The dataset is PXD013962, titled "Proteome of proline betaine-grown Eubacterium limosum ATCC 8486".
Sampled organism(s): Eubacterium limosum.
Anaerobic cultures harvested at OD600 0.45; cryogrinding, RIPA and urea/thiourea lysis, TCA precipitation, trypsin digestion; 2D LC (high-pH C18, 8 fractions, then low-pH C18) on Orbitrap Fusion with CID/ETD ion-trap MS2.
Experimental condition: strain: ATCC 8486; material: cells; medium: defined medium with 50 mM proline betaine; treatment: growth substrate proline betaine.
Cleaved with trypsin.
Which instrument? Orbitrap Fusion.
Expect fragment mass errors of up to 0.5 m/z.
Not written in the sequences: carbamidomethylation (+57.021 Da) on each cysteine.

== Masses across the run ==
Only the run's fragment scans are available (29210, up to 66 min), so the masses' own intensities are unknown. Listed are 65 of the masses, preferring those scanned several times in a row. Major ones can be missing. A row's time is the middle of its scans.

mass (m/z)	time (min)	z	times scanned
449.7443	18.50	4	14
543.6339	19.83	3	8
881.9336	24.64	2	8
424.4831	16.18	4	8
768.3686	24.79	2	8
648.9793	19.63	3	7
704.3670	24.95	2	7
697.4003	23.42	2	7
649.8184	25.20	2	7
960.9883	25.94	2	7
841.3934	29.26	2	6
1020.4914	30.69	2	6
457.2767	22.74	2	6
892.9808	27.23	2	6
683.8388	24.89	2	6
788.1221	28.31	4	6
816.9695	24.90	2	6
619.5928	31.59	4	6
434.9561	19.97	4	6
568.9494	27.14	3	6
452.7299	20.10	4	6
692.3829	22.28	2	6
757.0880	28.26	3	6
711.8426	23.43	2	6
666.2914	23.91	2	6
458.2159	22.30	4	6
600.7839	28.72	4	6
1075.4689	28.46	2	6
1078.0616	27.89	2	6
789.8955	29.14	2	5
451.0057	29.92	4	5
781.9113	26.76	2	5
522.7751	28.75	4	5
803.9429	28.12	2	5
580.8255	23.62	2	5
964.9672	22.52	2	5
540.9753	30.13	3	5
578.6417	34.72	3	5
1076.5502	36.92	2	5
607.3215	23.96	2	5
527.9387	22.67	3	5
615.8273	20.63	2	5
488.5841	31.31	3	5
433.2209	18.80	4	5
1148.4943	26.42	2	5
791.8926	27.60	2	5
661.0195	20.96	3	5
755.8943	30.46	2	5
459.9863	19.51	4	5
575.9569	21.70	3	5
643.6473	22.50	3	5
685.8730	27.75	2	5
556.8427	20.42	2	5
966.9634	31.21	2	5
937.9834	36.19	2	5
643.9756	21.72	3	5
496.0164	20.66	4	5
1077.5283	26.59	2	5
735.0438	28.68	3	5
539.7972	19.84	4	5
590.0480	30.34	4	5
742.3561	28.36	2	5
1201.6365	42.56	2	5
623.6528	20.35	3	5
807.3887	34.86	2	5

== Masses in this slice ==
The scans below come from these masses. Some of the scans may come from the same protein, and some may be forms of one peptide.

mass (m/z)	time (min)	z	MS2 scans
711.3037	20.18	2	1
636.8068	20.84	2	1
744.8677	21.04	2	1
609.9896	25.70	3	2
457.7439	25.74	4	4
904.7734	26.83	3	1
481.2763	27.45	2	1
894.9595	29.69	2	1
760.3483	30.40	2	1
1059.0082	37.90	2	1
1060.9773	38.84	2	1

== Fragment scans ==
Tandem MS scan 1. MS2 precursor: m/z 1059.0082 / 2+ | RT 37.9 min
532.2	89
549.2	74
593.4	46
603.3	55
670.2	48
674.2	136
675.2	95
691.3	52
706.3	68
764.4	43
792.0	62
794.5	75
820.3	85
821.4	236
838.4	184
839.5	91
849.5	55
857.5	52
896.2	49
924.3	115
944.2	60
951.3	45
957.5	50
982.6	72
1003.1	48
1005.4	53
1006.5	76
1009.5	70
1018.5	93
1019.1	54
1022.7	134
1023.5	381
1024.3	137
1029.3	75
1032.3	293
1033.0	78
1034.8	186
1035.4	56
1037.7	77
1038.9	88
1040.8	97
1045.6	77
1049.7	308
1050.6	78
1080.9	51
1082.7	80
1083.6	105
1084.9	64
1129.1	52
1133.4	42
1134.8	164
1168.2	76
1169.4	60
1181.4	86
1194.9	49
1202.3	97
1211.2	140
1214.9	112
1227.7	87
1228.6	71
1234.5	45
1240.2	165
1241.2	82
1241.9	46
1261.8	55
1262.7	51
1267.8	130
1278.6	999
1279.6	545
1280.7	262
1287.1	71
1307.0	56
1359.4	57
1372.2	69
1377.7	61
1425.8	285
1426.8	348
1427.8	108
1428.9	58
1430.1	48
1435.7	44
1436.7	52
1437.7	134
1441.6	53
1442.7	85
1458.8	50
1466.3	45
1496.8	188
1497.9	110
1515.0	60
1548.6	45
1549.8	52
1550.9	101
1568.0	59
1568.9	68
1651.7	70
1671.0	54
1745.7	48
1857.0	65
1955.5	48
Potential peptides:
1. QSEGFAAFPVSCEIFADIK via the M+1 peak - very strong
Identified fragments:
- 593.4: y5
- 706.3: y6
- 1082.7: y9
- 1278.6: y11
- 1425.8: y12
- 1496.8: y13
- 549.2: b5
- 691.3: b7
- 838.4: b8
- 1549.8: y14-H2O
- 532.2: b5-NH3
- 603.3: b6-NH3
- 674.2: b7-NH3
- 820.3: b8-H2O
- 821.4: b8-NH3
- 1006.5: a10
- 1049.7: parent-H2O 2+
- 839.5: b8 M+1
- 1279.6: y11 M+1
- 1497.9: y13 M+1

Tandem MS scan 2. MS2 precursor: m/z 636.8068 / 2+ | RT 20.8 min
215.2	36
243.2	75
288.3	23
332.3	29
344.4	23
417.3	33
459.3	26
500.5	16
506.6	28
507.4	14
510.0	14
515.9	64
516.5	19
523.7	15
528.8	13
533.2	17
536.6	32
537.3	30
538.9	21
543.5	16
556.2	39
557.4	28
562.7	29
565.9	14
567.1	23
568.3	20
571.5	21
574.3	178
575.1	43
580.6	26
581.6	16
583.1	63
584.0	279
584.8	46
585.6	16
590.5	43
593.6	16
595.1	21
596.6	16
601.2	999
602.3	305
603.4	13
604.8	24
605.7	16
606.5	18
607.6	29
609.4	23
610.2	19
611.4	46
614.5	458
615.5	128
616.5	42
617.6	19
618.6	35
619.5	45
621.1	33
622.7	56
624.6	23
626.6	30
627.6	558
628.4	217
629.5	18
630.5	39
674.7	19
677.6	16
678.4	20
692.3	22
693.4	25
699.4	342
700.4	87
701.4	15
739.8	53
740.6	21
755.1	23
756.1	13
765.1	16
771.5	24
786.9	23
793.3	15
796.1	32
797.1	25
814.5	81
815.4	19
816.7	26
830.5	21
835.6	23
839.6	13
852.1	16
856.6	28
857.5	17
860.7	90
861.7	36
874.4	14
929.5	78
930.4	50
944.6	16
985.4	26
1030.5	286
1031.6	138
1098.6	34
Potential peptides:
1. IETDDPGQEIR - moderate
2. LETDDPGQEIR - very weak
Mass alone cannot separate the I and L versions.
Identified fragments for the leading candidate:
- 288.3: y2
- 417.3: y3
- 699.4: y6
- 814.5: y7
- 929.5: y8
- 1030.5: y9
- 243.2: b2
- 459.3: b4
- 574.3: b5
- 856.6: b8
- 985.4: b9
- 1098.6: b10
- 556.2: b5-H2O
- 215.2: a2
- 627.6: parent-H2O 2+
- 575.1: b5 M+1
- 700.4: y6 M+1
- 815.4: y7 M+1
- 857.5: b8 M+1
- 930.4: y8 M+1
- 1031.6: y9 M+1

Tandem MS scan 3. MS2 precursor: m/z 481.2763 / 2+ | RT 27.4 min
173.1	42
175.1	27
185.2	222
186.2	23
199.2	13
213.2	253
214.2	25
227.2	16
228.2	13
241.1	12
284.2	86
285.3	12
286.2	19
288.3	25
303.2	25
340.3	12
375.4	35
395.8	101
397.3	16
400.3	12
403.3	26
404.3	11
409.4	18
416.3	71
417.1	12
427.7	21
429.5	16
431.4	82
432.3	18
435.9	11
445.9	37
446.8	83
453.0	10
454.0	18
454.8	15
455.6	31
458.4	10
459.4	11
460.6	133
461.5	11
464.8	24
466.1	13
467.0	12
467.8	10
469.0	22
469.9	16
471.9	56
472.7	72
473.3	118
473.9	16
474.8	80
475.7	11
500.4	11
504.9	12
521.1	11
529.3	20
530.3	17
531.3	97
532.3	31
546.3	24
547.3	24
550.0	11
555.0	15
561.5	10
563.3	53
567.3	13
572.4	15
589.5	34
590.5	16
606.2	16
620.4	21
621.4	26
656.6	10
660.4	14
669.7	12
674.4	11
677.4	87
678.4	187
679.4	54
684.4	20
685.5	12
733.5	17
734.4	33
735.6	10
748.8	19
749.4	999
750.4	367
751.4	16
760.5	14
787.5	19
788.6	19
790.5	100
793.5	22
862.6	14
Potential peptides:
1. VIAFDQLR - very strong
Identified fragments:
- 175.1: y1
- 288.3: y2
- 416.3: y3
- 531.3: y4
- 678.4: y5
- 749.4: y6
- 375.4: y6 2+
- 213.2: b2
- 284.2: b3
- 431.4: b4
- 546.3: b5
- 185.2: a2
- 403.3: a4
- 417.1: y3 M+1
- 432.3: b4 M+1
- 532.3: y4 M+1
- 679.4: y5 M+1
- 750.4: y6 M+1

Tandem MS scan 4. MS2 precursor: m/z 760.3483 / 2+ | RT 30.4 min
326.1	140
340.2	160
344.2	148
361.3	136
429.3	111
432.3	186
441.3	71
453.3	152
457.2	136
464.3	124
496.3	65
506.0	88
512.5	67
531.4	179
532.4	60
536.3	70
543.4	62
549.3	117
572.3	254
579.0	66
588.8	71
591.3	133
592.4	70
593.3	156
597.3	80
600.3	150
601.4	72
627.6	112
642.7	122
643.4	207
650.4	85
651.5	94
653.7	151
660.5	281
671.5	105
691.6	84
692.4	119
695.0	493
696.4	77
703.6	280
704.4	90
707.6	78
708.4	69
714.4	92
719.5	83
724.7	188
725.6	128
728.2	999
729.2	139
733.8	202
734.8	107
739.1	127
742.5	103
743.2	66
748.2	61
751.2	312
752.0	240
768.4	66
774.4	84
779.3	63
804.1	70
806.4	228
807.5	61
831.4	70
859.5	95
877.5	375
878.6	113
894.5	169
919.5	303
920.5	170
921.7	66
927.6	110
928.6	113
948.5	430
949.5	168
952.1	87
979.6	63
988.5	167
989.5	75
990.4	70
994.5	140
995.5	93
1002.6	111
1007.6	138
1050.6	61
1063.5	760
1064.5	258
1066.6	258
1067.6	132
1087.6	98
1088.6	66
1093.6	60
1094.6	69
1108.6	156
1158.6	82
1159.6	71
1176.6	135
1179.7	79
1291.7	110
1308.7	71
Potential peptides:
1. MPDLNAADVESAMR - very strong
Identified fragments:
- 464.3: y4
- 593.3: y5
- 692.4: y6
- 1063.5: y10
- 1176.6: y11
- 588.8: y11 2+
- 1291.7: y12
- 695.0: y13 2+
- 344.2: b3
- 457.2: b4
- 927.6: b9
- 326.1: b3-H2O
- 696.4: b7-NH3
- 429.3: a4
- 543.4: a5
- 751.2: parent-H2O 2+
- 1064.5: y10 M+1

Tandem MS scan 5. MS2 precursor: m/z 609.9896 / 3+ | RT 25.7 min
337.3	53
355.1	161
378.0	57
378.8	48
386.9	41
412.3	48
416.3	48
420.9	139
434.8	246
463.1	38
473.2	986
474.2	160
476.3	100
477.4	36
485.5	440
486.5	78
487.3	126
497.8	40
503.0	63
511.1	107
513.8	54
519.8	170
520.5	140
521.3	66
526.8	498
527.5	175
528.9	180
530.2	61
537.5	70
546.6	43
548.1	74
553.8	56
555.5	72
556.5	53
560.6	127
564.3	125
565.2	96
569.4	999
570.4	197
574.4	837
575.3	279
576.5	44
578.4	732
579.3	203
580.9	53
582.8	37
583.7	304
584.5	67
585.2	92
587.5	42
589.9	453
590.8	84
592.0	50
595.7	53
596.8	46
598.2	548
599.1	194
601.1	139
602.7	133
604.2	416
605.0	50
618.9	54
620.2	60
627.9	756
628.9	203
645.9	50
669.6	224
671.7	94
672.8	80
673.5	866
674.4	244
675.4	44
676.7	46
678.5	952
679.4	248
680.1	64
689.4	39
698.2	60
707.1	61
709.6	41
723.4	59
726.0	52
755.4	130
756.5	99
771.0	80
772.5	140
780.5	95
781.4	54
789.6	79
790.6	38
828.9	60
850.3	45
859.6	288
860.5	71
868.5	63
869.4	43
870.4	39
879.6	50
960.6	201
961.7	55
Potential peptides:
1. YSHVMHITSVVTGQLR - very strong
Identified fragments:
- 416.3: y3
- 473.2: y4
- 574.4: y5
- 673.5: y6
- 772.5: y7
- 859.6: y8
- 960.6: y9
- 671.7: y12 2+
- 526.8: y14 3+
- 487.3: b4
- 755.4: b6
- 868.5: b7
- 434.8: b7 2+
- 485.5: b8 2+
- 528.9: b9 2+
- 578.4: b10 2+
- 627.9: b11 2+
- 678.5: b12 2+
- 771.0: b14 2+
- 476.3: b8-H2O 2+
- 519.8: b9-H2O 2+
- 569.4: b10-H2O 2+
- 669.6: b12-H2O 2+
- 604.2: parent-H2O 3+
- 474.2: y4 M+1
- 575.3: y5 M+1
- 674.4: y6 M+1
- 860.5: y8 M+1
- 869.4: b7 M+1
- 961.7: y9 M+1

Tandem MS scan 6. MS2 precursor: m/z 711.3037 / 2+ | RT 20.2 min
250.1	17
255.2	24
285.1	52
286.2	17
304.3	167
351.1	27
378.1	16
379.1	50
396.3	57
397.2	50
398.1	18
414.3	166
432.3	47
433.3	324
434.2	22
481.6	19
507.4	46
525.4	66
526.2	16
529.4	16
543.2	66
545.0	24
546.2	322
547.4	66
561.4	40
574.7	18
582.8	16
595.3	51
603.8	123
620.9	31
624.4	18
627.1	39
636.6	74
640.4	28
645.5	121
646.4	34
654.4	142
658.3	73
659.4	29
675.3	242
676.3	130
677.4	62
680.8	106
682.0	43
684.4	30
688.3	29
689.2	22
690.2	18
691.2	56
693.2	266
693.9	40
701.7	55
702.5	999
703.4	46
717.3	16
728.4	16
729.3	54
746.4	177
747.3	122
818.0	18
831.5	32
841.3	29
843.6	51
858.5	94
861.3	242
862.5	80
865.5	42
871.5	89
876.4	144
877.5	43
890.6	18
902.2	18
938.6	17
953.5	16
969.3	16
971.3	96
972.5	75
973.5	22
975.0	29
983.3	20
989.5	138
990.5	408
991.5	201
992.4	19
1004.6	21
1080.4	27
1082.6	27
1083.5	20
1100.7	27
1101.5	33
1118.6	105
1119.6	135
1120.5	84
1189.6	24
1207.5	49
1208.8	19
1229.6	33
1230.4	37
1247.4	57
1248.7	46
Potential peptides:
1. GGTSEEDAELEER - very strong
Identified fragments:
- 304.3: y2
- 433.3: y3
- 546.2: y4
- 675.3: y5
- 746.4: y6
- 861.3: y7
- 990.5: y8
- 1119.6: y9
- 603.8: y10 2+
- 654.4: y11 2+
- 432.3: b5
- 561.4: b6
- 876.4: b9
- 989.5: b10
- 1118.6: b11
- 1189.6: y10-NH3
- 645.5: y11-H2O 2+
- 285.1: b4-H2O
- 414.3: b5-H2O
- 543.2: b6-H2O
- 858.5: b9-H2O
- 971.3: b10-H2O
- 1229.6: b12-H2O
- 702.5: parent-H2O 2+
- 434.2: y3 M+1
- 547.4: y4 M+1
- 862.5: y7 M+1
- 877.5: b9 M+1
- 991.5: y8 M+1
- 1120.5: y9 M+1

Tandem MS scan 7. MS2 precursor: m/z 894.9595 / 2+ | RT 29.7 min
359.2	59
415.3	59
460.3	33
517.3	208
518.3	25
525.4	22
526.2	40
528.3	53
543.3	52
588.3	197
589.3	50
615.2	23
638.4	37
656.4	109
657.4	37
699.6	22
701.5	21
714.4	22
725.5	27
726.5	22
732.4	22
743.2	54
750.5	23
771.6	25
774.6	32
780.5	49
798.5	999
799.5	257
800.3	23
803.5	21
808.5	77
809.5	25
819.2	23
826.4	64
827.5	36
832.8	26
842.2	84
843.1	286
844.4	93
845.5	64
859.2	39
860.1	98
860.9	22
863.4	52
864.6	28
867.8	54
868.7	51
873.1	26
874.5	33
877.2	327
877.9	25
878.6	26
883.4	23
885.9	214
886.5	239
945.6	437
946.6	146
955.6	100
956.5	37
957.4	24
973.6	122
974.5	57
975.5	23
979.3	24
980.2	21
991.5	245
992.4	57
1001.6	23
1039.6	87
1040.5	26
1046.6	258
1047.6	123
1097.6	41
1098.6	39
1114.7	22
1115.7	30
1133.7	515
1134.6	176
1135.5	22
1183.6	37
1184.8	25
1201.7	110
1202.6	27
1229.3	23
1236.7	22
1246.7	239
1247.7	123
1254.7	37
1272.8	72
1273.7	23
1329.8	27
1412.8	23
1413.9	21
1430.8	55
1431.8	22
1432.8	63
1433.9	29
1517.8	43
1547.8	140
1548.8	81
Potential peptides:
1. LQDGELSTFPIAGTSPR - very strong
Identified fragments:
- 359.2: y3
- 460.3: y4
- 517.3: y5
- 588.3: y6
- 701.5: y7
- 798.5: y8
- 945.6: y9
- 1046.6: y10
- 1133.7: y11
- 1246.7: y12
- 1432.8: y14
- 1547.8: y15
- 543.3: b5
- 656.4: b6
- 844.4: b8
- 991.5: b9
- 1201.7: b11
- 1272.8: b12
- 1329.8: b13
- 1430.8: b14
- 1517.8: b15
- 780.5: y8-H2O
- 1115.7: y11-H2O
- 525.4: b5-H2O
- 526.2: b5-NH3
- 638.4: b6-H2O
- 826.4: b8-H2O
- 973.6: b9-H2O
- 1183.6: b11-H2O
- 1254.7: b12-H2O
- 1412.8: b14-H2O
- 885.9: parent-H2O 2+
- 518.3: y5 M+1
- 589.3: y6 M+1
- 657.4: b6 M+1
- 799.5: y8 M+1
- 845.5: b8 M+1
- 946.6: y9 M+1
- 992.4: b9 M+1
- 1047.6: y10 M+1
- 1134.6: y11 M+1
- 1202.6: b11 M+1
- 1247.7: y12 M+1
- 1273.7: b12 M+1
- 1413.9: b14-H2O M+1
- 1431.8: b14 M+1
- 1433.9: y14 M+1
- 1548.8: y15 M+1

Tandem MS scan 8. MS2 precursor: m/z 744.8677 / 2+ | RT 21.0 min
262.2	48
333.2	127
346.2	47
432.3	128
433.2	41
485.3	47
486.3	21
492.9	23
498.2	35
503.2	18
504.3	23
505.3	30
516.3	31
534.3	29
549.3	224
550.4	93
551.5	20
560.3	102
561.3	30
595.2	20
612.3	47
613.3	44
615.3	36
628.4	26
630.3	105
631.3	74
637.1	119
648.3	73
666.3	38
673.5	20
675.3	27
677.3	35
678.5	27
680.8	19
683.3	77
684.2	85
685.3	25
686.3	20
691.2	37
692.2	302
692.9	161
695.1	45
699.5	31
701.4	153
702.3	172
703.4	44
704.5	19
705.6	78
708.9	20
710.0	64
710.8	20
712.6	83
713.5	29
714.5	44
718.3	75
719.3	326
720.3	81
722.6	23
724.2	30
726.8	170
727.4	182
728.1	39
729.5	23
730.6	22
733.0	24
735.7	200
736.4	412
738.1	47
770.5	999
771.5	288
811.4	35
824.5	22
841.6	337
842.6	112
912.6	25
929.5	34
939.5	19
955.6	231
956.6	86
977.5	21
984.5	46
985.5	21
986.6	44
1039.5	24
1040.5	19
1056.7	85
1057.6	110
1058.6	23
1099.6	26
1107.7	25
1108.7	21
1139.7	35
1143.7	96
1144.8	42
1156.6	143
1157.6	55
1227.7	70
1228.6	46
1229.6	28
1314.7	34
Potential peptides:
1. SEESTNAPIQVASR - very strong
Identified fragments:
- 262.2: y2
- 333.2: y3
- 432.3: y4
- 560.3: y5
- 673.5: y6
- 770.5: y7
- 841.6: y8
- 955.6: y9
- 1056.7: y10
- 1143.7: y11
- 637.1: y12 2+
- 346.2: b3
- 534.3: b5
- 648.3: b6
- 719.3: b7
- 929.5: b9
- 1057.6: b10
- 1156.6: b11
- 1227.7: b12
- 1314.7: b13
- 824.5: y8-NH3
- 516.3: b5-H2O
- 630.3: b6-H2O
- 702.3: b7-NH3
- 701.4: y13 2+ or b7-H2O
- 735.7: parent-H2O 2+
- 561.3: y5 M+1
- 703.4: b7-NH3 M+1
- 720.3: b7 M+1
- 771.5: y7 M+1
- 842.6: y8 M+1
- 956.6: y9 M+1
- 1058.6: b10 M+1
- 1144.8: y11 M+1
- 1157.6: b11 M+1
- 1228.6: b12 M+1

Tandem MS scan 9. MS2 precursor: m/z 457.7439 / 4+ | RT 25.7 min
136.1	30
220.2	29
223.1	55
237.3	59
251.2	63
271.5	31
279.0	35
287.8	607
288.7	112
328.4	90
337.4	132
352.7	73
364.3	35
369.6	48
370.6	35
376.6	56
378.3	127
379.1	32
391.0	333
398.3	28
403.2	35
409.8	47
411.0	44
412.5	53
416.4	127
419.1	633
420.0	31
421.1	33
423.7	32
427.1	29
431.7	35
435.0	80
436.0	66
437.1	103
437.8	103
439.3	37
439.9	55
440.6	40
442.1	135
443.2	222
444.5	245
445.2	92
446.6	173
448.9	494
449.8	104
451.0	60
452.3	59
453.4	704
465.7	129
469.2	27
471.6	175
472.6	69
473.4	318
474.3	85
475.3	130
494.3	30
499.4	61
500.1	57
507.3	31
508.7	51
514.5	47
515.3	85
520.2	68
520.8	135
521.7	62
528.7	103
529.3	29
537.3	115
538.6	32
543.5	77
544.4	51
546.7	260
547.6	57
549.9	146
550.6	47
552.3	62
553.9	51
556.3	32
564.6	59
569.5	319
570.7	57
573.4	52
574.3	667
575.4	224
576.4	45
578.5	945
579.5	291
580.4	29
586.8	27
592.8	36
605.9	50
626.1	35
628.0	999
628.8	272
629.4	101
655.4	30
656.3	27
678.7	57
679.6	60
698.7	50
Same neutral mass as scan 5, at another charge and at about the same time. The peaks in common include scan 5's b7 2+, b10 2+, b11 2+, y3, y4 and y5.
Potential peptides:
1. YSHVMHITSVVTGQLR - very strong
Identified fragments:
- 416.4: y3
- 473.4: y4
- 574.3: y5
- 287.8: y5 2+
- 337.4: y6 2+
- 537.3: y10 2+
- 251.2: b2
- 378.3: b6 2+
- 435.0: b7 2+
- 578.5: b10 2+
- 628.0: b11 2+
- 419.1: b11 3+
- 569.5: b10-H2O 2+
- 453.4: parent-H2O 4+
- 474.3: y4 M+1
- 575.4: y5 M+1

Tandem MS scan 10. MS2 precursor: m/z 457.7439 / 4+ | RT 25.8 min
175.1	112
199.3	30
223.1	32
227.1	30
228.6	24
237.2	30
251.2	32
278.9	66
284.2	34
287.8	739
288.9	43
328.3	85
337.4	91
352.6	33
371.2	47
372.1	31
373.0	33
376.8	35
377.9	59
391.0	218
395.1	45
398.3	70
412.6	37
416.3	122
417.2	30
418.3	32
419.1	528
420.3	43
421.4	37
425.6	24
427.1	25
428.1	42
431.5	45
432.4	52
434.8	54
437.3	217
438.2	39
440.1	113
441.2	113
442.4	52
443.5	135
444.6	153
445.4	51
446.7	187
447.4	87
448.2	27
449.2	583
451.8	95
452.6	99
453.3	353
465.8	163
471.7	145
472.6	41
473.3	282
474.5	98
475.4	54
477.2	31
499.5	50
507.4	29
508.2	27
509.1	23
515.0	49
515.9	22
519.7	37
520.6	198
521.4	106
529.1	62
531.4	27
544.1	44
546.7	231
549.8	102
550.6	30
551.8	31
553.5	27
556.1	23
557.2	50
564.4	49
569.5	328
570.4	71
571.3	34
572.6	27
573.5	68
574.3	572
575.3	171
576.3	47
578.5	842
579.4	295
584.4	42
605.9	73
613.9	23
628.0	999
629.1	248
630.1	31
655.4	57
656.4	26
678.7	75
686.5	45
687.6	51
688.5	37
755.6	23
Same precursor as scan 9 and at about the same time. Shared peaks include scan 9's b10 2+, b11 2+, b11 3+, y3, y4, y5, y5 2+ and y6 2+.
Potential peptides:
1. YSHVMHITSVVTGQLR - very strong
Identified fragments:
- 175.1: y1
- 416.3: y3
- 473.3: y4
- 574.3: y5
- 287.8: y5 2+
- 337.4: y6 2+
- 251.2: b2
- 578.5: b10 2+
- 628.0: b11 2+
- 419.1: b11 3+
- 569.5: b10-H2O 2+
- 223.1: a2
- 471.7: b13 3+ or y9-H2O 2+
- 453.3: parent-H2O 4+
- 417.2: y3 M+1
- 474.5: y4 M+1
- 575.3: y5 M+1

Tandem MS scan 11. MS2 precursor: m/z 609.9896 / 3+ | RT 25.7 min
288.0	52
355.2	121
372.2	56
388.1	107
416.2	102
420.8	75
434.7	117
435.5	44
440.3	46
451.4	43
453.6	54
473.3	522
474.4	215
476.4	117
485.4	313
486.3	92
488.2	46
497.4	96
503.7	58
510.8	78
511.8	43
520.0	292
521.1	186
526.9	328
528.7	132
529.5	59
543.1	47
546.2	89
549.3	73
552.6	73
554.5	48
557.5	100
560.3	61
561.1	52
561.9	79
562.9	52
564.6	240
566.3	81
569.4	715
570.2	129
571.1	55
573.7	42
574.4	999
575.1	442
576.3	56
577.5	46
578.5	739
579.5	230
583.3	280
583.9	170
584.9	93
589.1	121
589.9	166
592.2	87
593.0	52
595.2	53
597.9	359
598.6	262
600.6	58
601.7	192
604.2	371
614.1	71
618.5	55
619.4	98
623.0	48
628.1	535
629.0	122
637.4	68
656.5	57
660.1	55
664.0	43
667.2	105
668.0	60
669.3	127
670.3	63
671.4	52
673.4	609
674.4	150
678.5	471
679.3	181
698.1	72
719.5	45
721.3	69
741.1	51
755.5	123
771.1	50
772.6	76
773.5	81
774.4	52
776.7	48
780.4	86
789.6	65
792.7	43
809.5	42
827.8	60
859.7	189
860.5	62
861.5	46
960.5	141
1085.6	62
The same precursor as scan 5 and at about the same time. Shared peaks include that scan's y3, y4, y5, y6, y7, y8, y9 and y14 3+.
Potential peptides:
1. YSHVMHITSVVTGQLR - very strong
Identified fragments:
- 416.2: y3
- 473.3: y4
- 574.4: y5
- 673.4: y6
- 772.6: y7
- 859.7: y8
- 960.5: y9
- 789.6: y14 2+
- 526.9: y14 3+
- 388.1: b3
- 434.7: b7 2+
- 485.4: b8 2+
- 578.5: b10 2+
- 628.1: b11 2+
- 678.5: b12 2+
- 476.4: b8-H2O 2+
- 520.0: b9-H2O 2+
- 569.4: b10-H2O 2+
- 669.3: b12-H2O 2+
- 755.5: b6 or y7-NH3
- 604.2: parent-H2O 3+
- 474.4: y4 M+1
- 674.4: y6 M+1
- 860.5: y8 M+1

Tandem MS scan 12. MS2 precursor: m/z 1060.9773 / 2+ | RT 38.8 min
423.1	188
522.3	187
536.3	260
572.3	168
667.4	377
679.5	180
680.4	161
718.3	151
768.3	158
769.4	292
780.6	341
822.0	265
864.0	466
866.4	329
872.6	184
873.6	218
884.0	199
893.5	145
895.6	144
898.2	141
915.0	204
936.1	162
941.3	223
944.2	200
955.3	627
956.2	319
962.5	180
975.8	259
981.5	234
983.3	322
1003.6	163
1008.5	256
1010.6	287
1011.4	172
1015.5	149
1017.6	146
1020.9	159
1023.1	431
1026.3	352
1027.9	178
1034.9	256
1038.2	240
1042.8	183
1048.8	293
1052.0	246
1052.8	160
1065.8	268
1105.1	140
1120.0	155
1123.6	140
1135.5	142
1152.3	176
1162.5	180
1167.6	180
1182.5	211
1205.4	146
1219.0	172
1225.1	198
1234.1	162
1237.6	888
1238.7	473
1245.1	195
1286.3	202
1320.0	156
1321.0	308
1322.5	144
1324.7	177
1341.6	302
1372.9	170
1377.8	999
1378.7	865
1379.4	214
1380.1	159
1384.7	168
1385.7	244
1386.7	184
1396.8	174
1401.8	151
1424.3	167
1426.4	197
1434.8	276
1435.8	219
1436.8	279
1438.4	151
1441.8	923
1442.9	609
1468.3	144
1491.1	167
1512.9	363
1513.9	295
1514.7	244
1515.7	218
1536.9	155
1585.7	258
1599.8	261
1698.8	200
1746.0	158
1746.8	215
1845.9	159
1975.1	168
Potential peptides:
1. FSGDDSAGFNDLDLMLFEK - very strong
Identified fragments:
- 536.3: y4
- 667.4: y5
- 780.6: y6
- 895.6: y7
- 1008.5: y8
- 1123.6: y9
- 1237.6: y10
- 1384.7: y11
- 1441.8: y12
- 1512.9: y13
- 1599.8: y14
- 944.2: y17 2+
- 522.3: b5
- 1341.6: b13
- 1585.7: b15
- 1698.8: b16
- 1845.9: b17
- 866.4: b9-H2O
- 981.5: b10-NH3
- 1324.7: b13-NH3
- 1052.0: parent-H2O 2+
- 1238.7: y10 M+1
- 1442.9: y12 M+1
- 1513.9: y13 M+1

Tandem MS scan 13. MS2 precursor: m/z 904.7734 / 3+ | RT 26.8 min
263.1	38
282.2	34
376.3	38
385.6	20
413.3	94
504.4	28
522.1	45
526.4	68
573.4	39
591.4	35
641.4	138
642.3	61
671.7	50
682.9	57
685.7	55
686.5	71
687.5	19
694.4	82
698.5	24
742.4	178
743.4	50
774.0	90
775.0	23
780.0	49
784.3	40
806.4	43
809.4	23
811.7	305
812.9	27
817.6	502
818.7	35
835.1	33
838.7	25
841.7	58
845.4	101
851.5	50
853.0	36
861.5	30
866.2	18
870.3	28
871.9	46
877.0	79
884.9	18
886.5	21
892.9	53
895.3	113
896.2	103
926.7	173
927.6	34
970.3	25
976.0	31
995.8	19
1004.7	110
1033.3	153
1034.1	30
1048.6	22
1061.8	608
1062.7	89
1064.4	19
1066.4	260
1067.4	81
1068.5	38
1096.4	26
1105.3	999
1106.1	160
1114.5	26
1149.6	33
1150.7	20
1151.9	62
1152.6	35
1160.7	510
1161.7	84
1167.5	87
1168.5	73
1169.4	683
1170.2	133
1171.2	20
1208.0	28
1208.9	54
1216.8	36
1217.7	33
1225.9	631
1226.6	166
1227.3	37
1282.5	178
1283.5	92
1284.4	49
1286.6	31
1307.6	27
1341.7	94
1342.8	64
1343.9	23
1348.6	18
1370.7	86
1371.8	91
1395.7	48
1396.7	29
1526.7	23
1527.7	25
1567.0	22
Potential peptides:
1. VYIQSGGGVVADSDPEKEYQESINK - very strong
Identified fragments:
- 877.0: y15 2+
- 926.7: y16 2+
- 976.0: y17 2+
- 1004.7: y18 2+
- 1033.3: y19 2+
- 1105.3: y21 2+
- 1169.4: y22 2+
- 1225.9: y23 2+
- 817.6: y23 3+
- 263.1: b2
- 376.3: b3
- 504.4: b4
- 591.4: b5
- 861.5: b9
- 1348.6: b14
- 1226.6: b23 2+
- 1061.8: y20 2+ or b20 2+

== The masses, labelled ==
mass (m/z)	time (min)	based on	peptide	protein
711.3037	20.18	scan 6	GGTSEEDAELEER	trpE
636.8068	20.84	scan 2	IETDDPGQEIR (I or L uncertain)	trpE
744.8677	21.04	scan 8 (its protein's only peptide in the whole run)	SEESTNAPIQVASR	Peptidoglycan DD-metalloendopeptidase family protein (A0AAC9W375) (rests on one peptide)
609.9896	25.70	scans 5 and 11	YSHVMHITSVVTGQLR	trpE
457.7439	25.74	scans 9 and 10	YSHVMHITSVVTGQLR	trpE
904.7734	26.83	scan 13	VYIQSGGGVVADSDPEKEYQESINK	trpE
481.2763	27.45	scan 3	VIAFDQLR	trpE
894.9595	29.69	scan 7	LQDGELSTFPIAGTSPR	trpE
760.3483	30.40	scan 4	MPDLNAADVESAMR	rplK (or a close relative)
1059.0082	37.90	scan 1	QSEGFAAFPVSCEIFADIK via the M+1 peak	trpE
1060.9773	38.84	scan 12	FSGDDSAGFNDLDLMLFEK	trpE

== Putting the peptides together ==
- Scans 1, 2, 3, 5, 6, 7, 9, 10, 11, 12 and 13: 8 peptides of Anthranilate synthase component 1 (trpE, A0AAC9QWH0). These scans cover residues 12-30, 89-99, 138-164, 292-321, 363-378 and 448-472 of its 488 residues.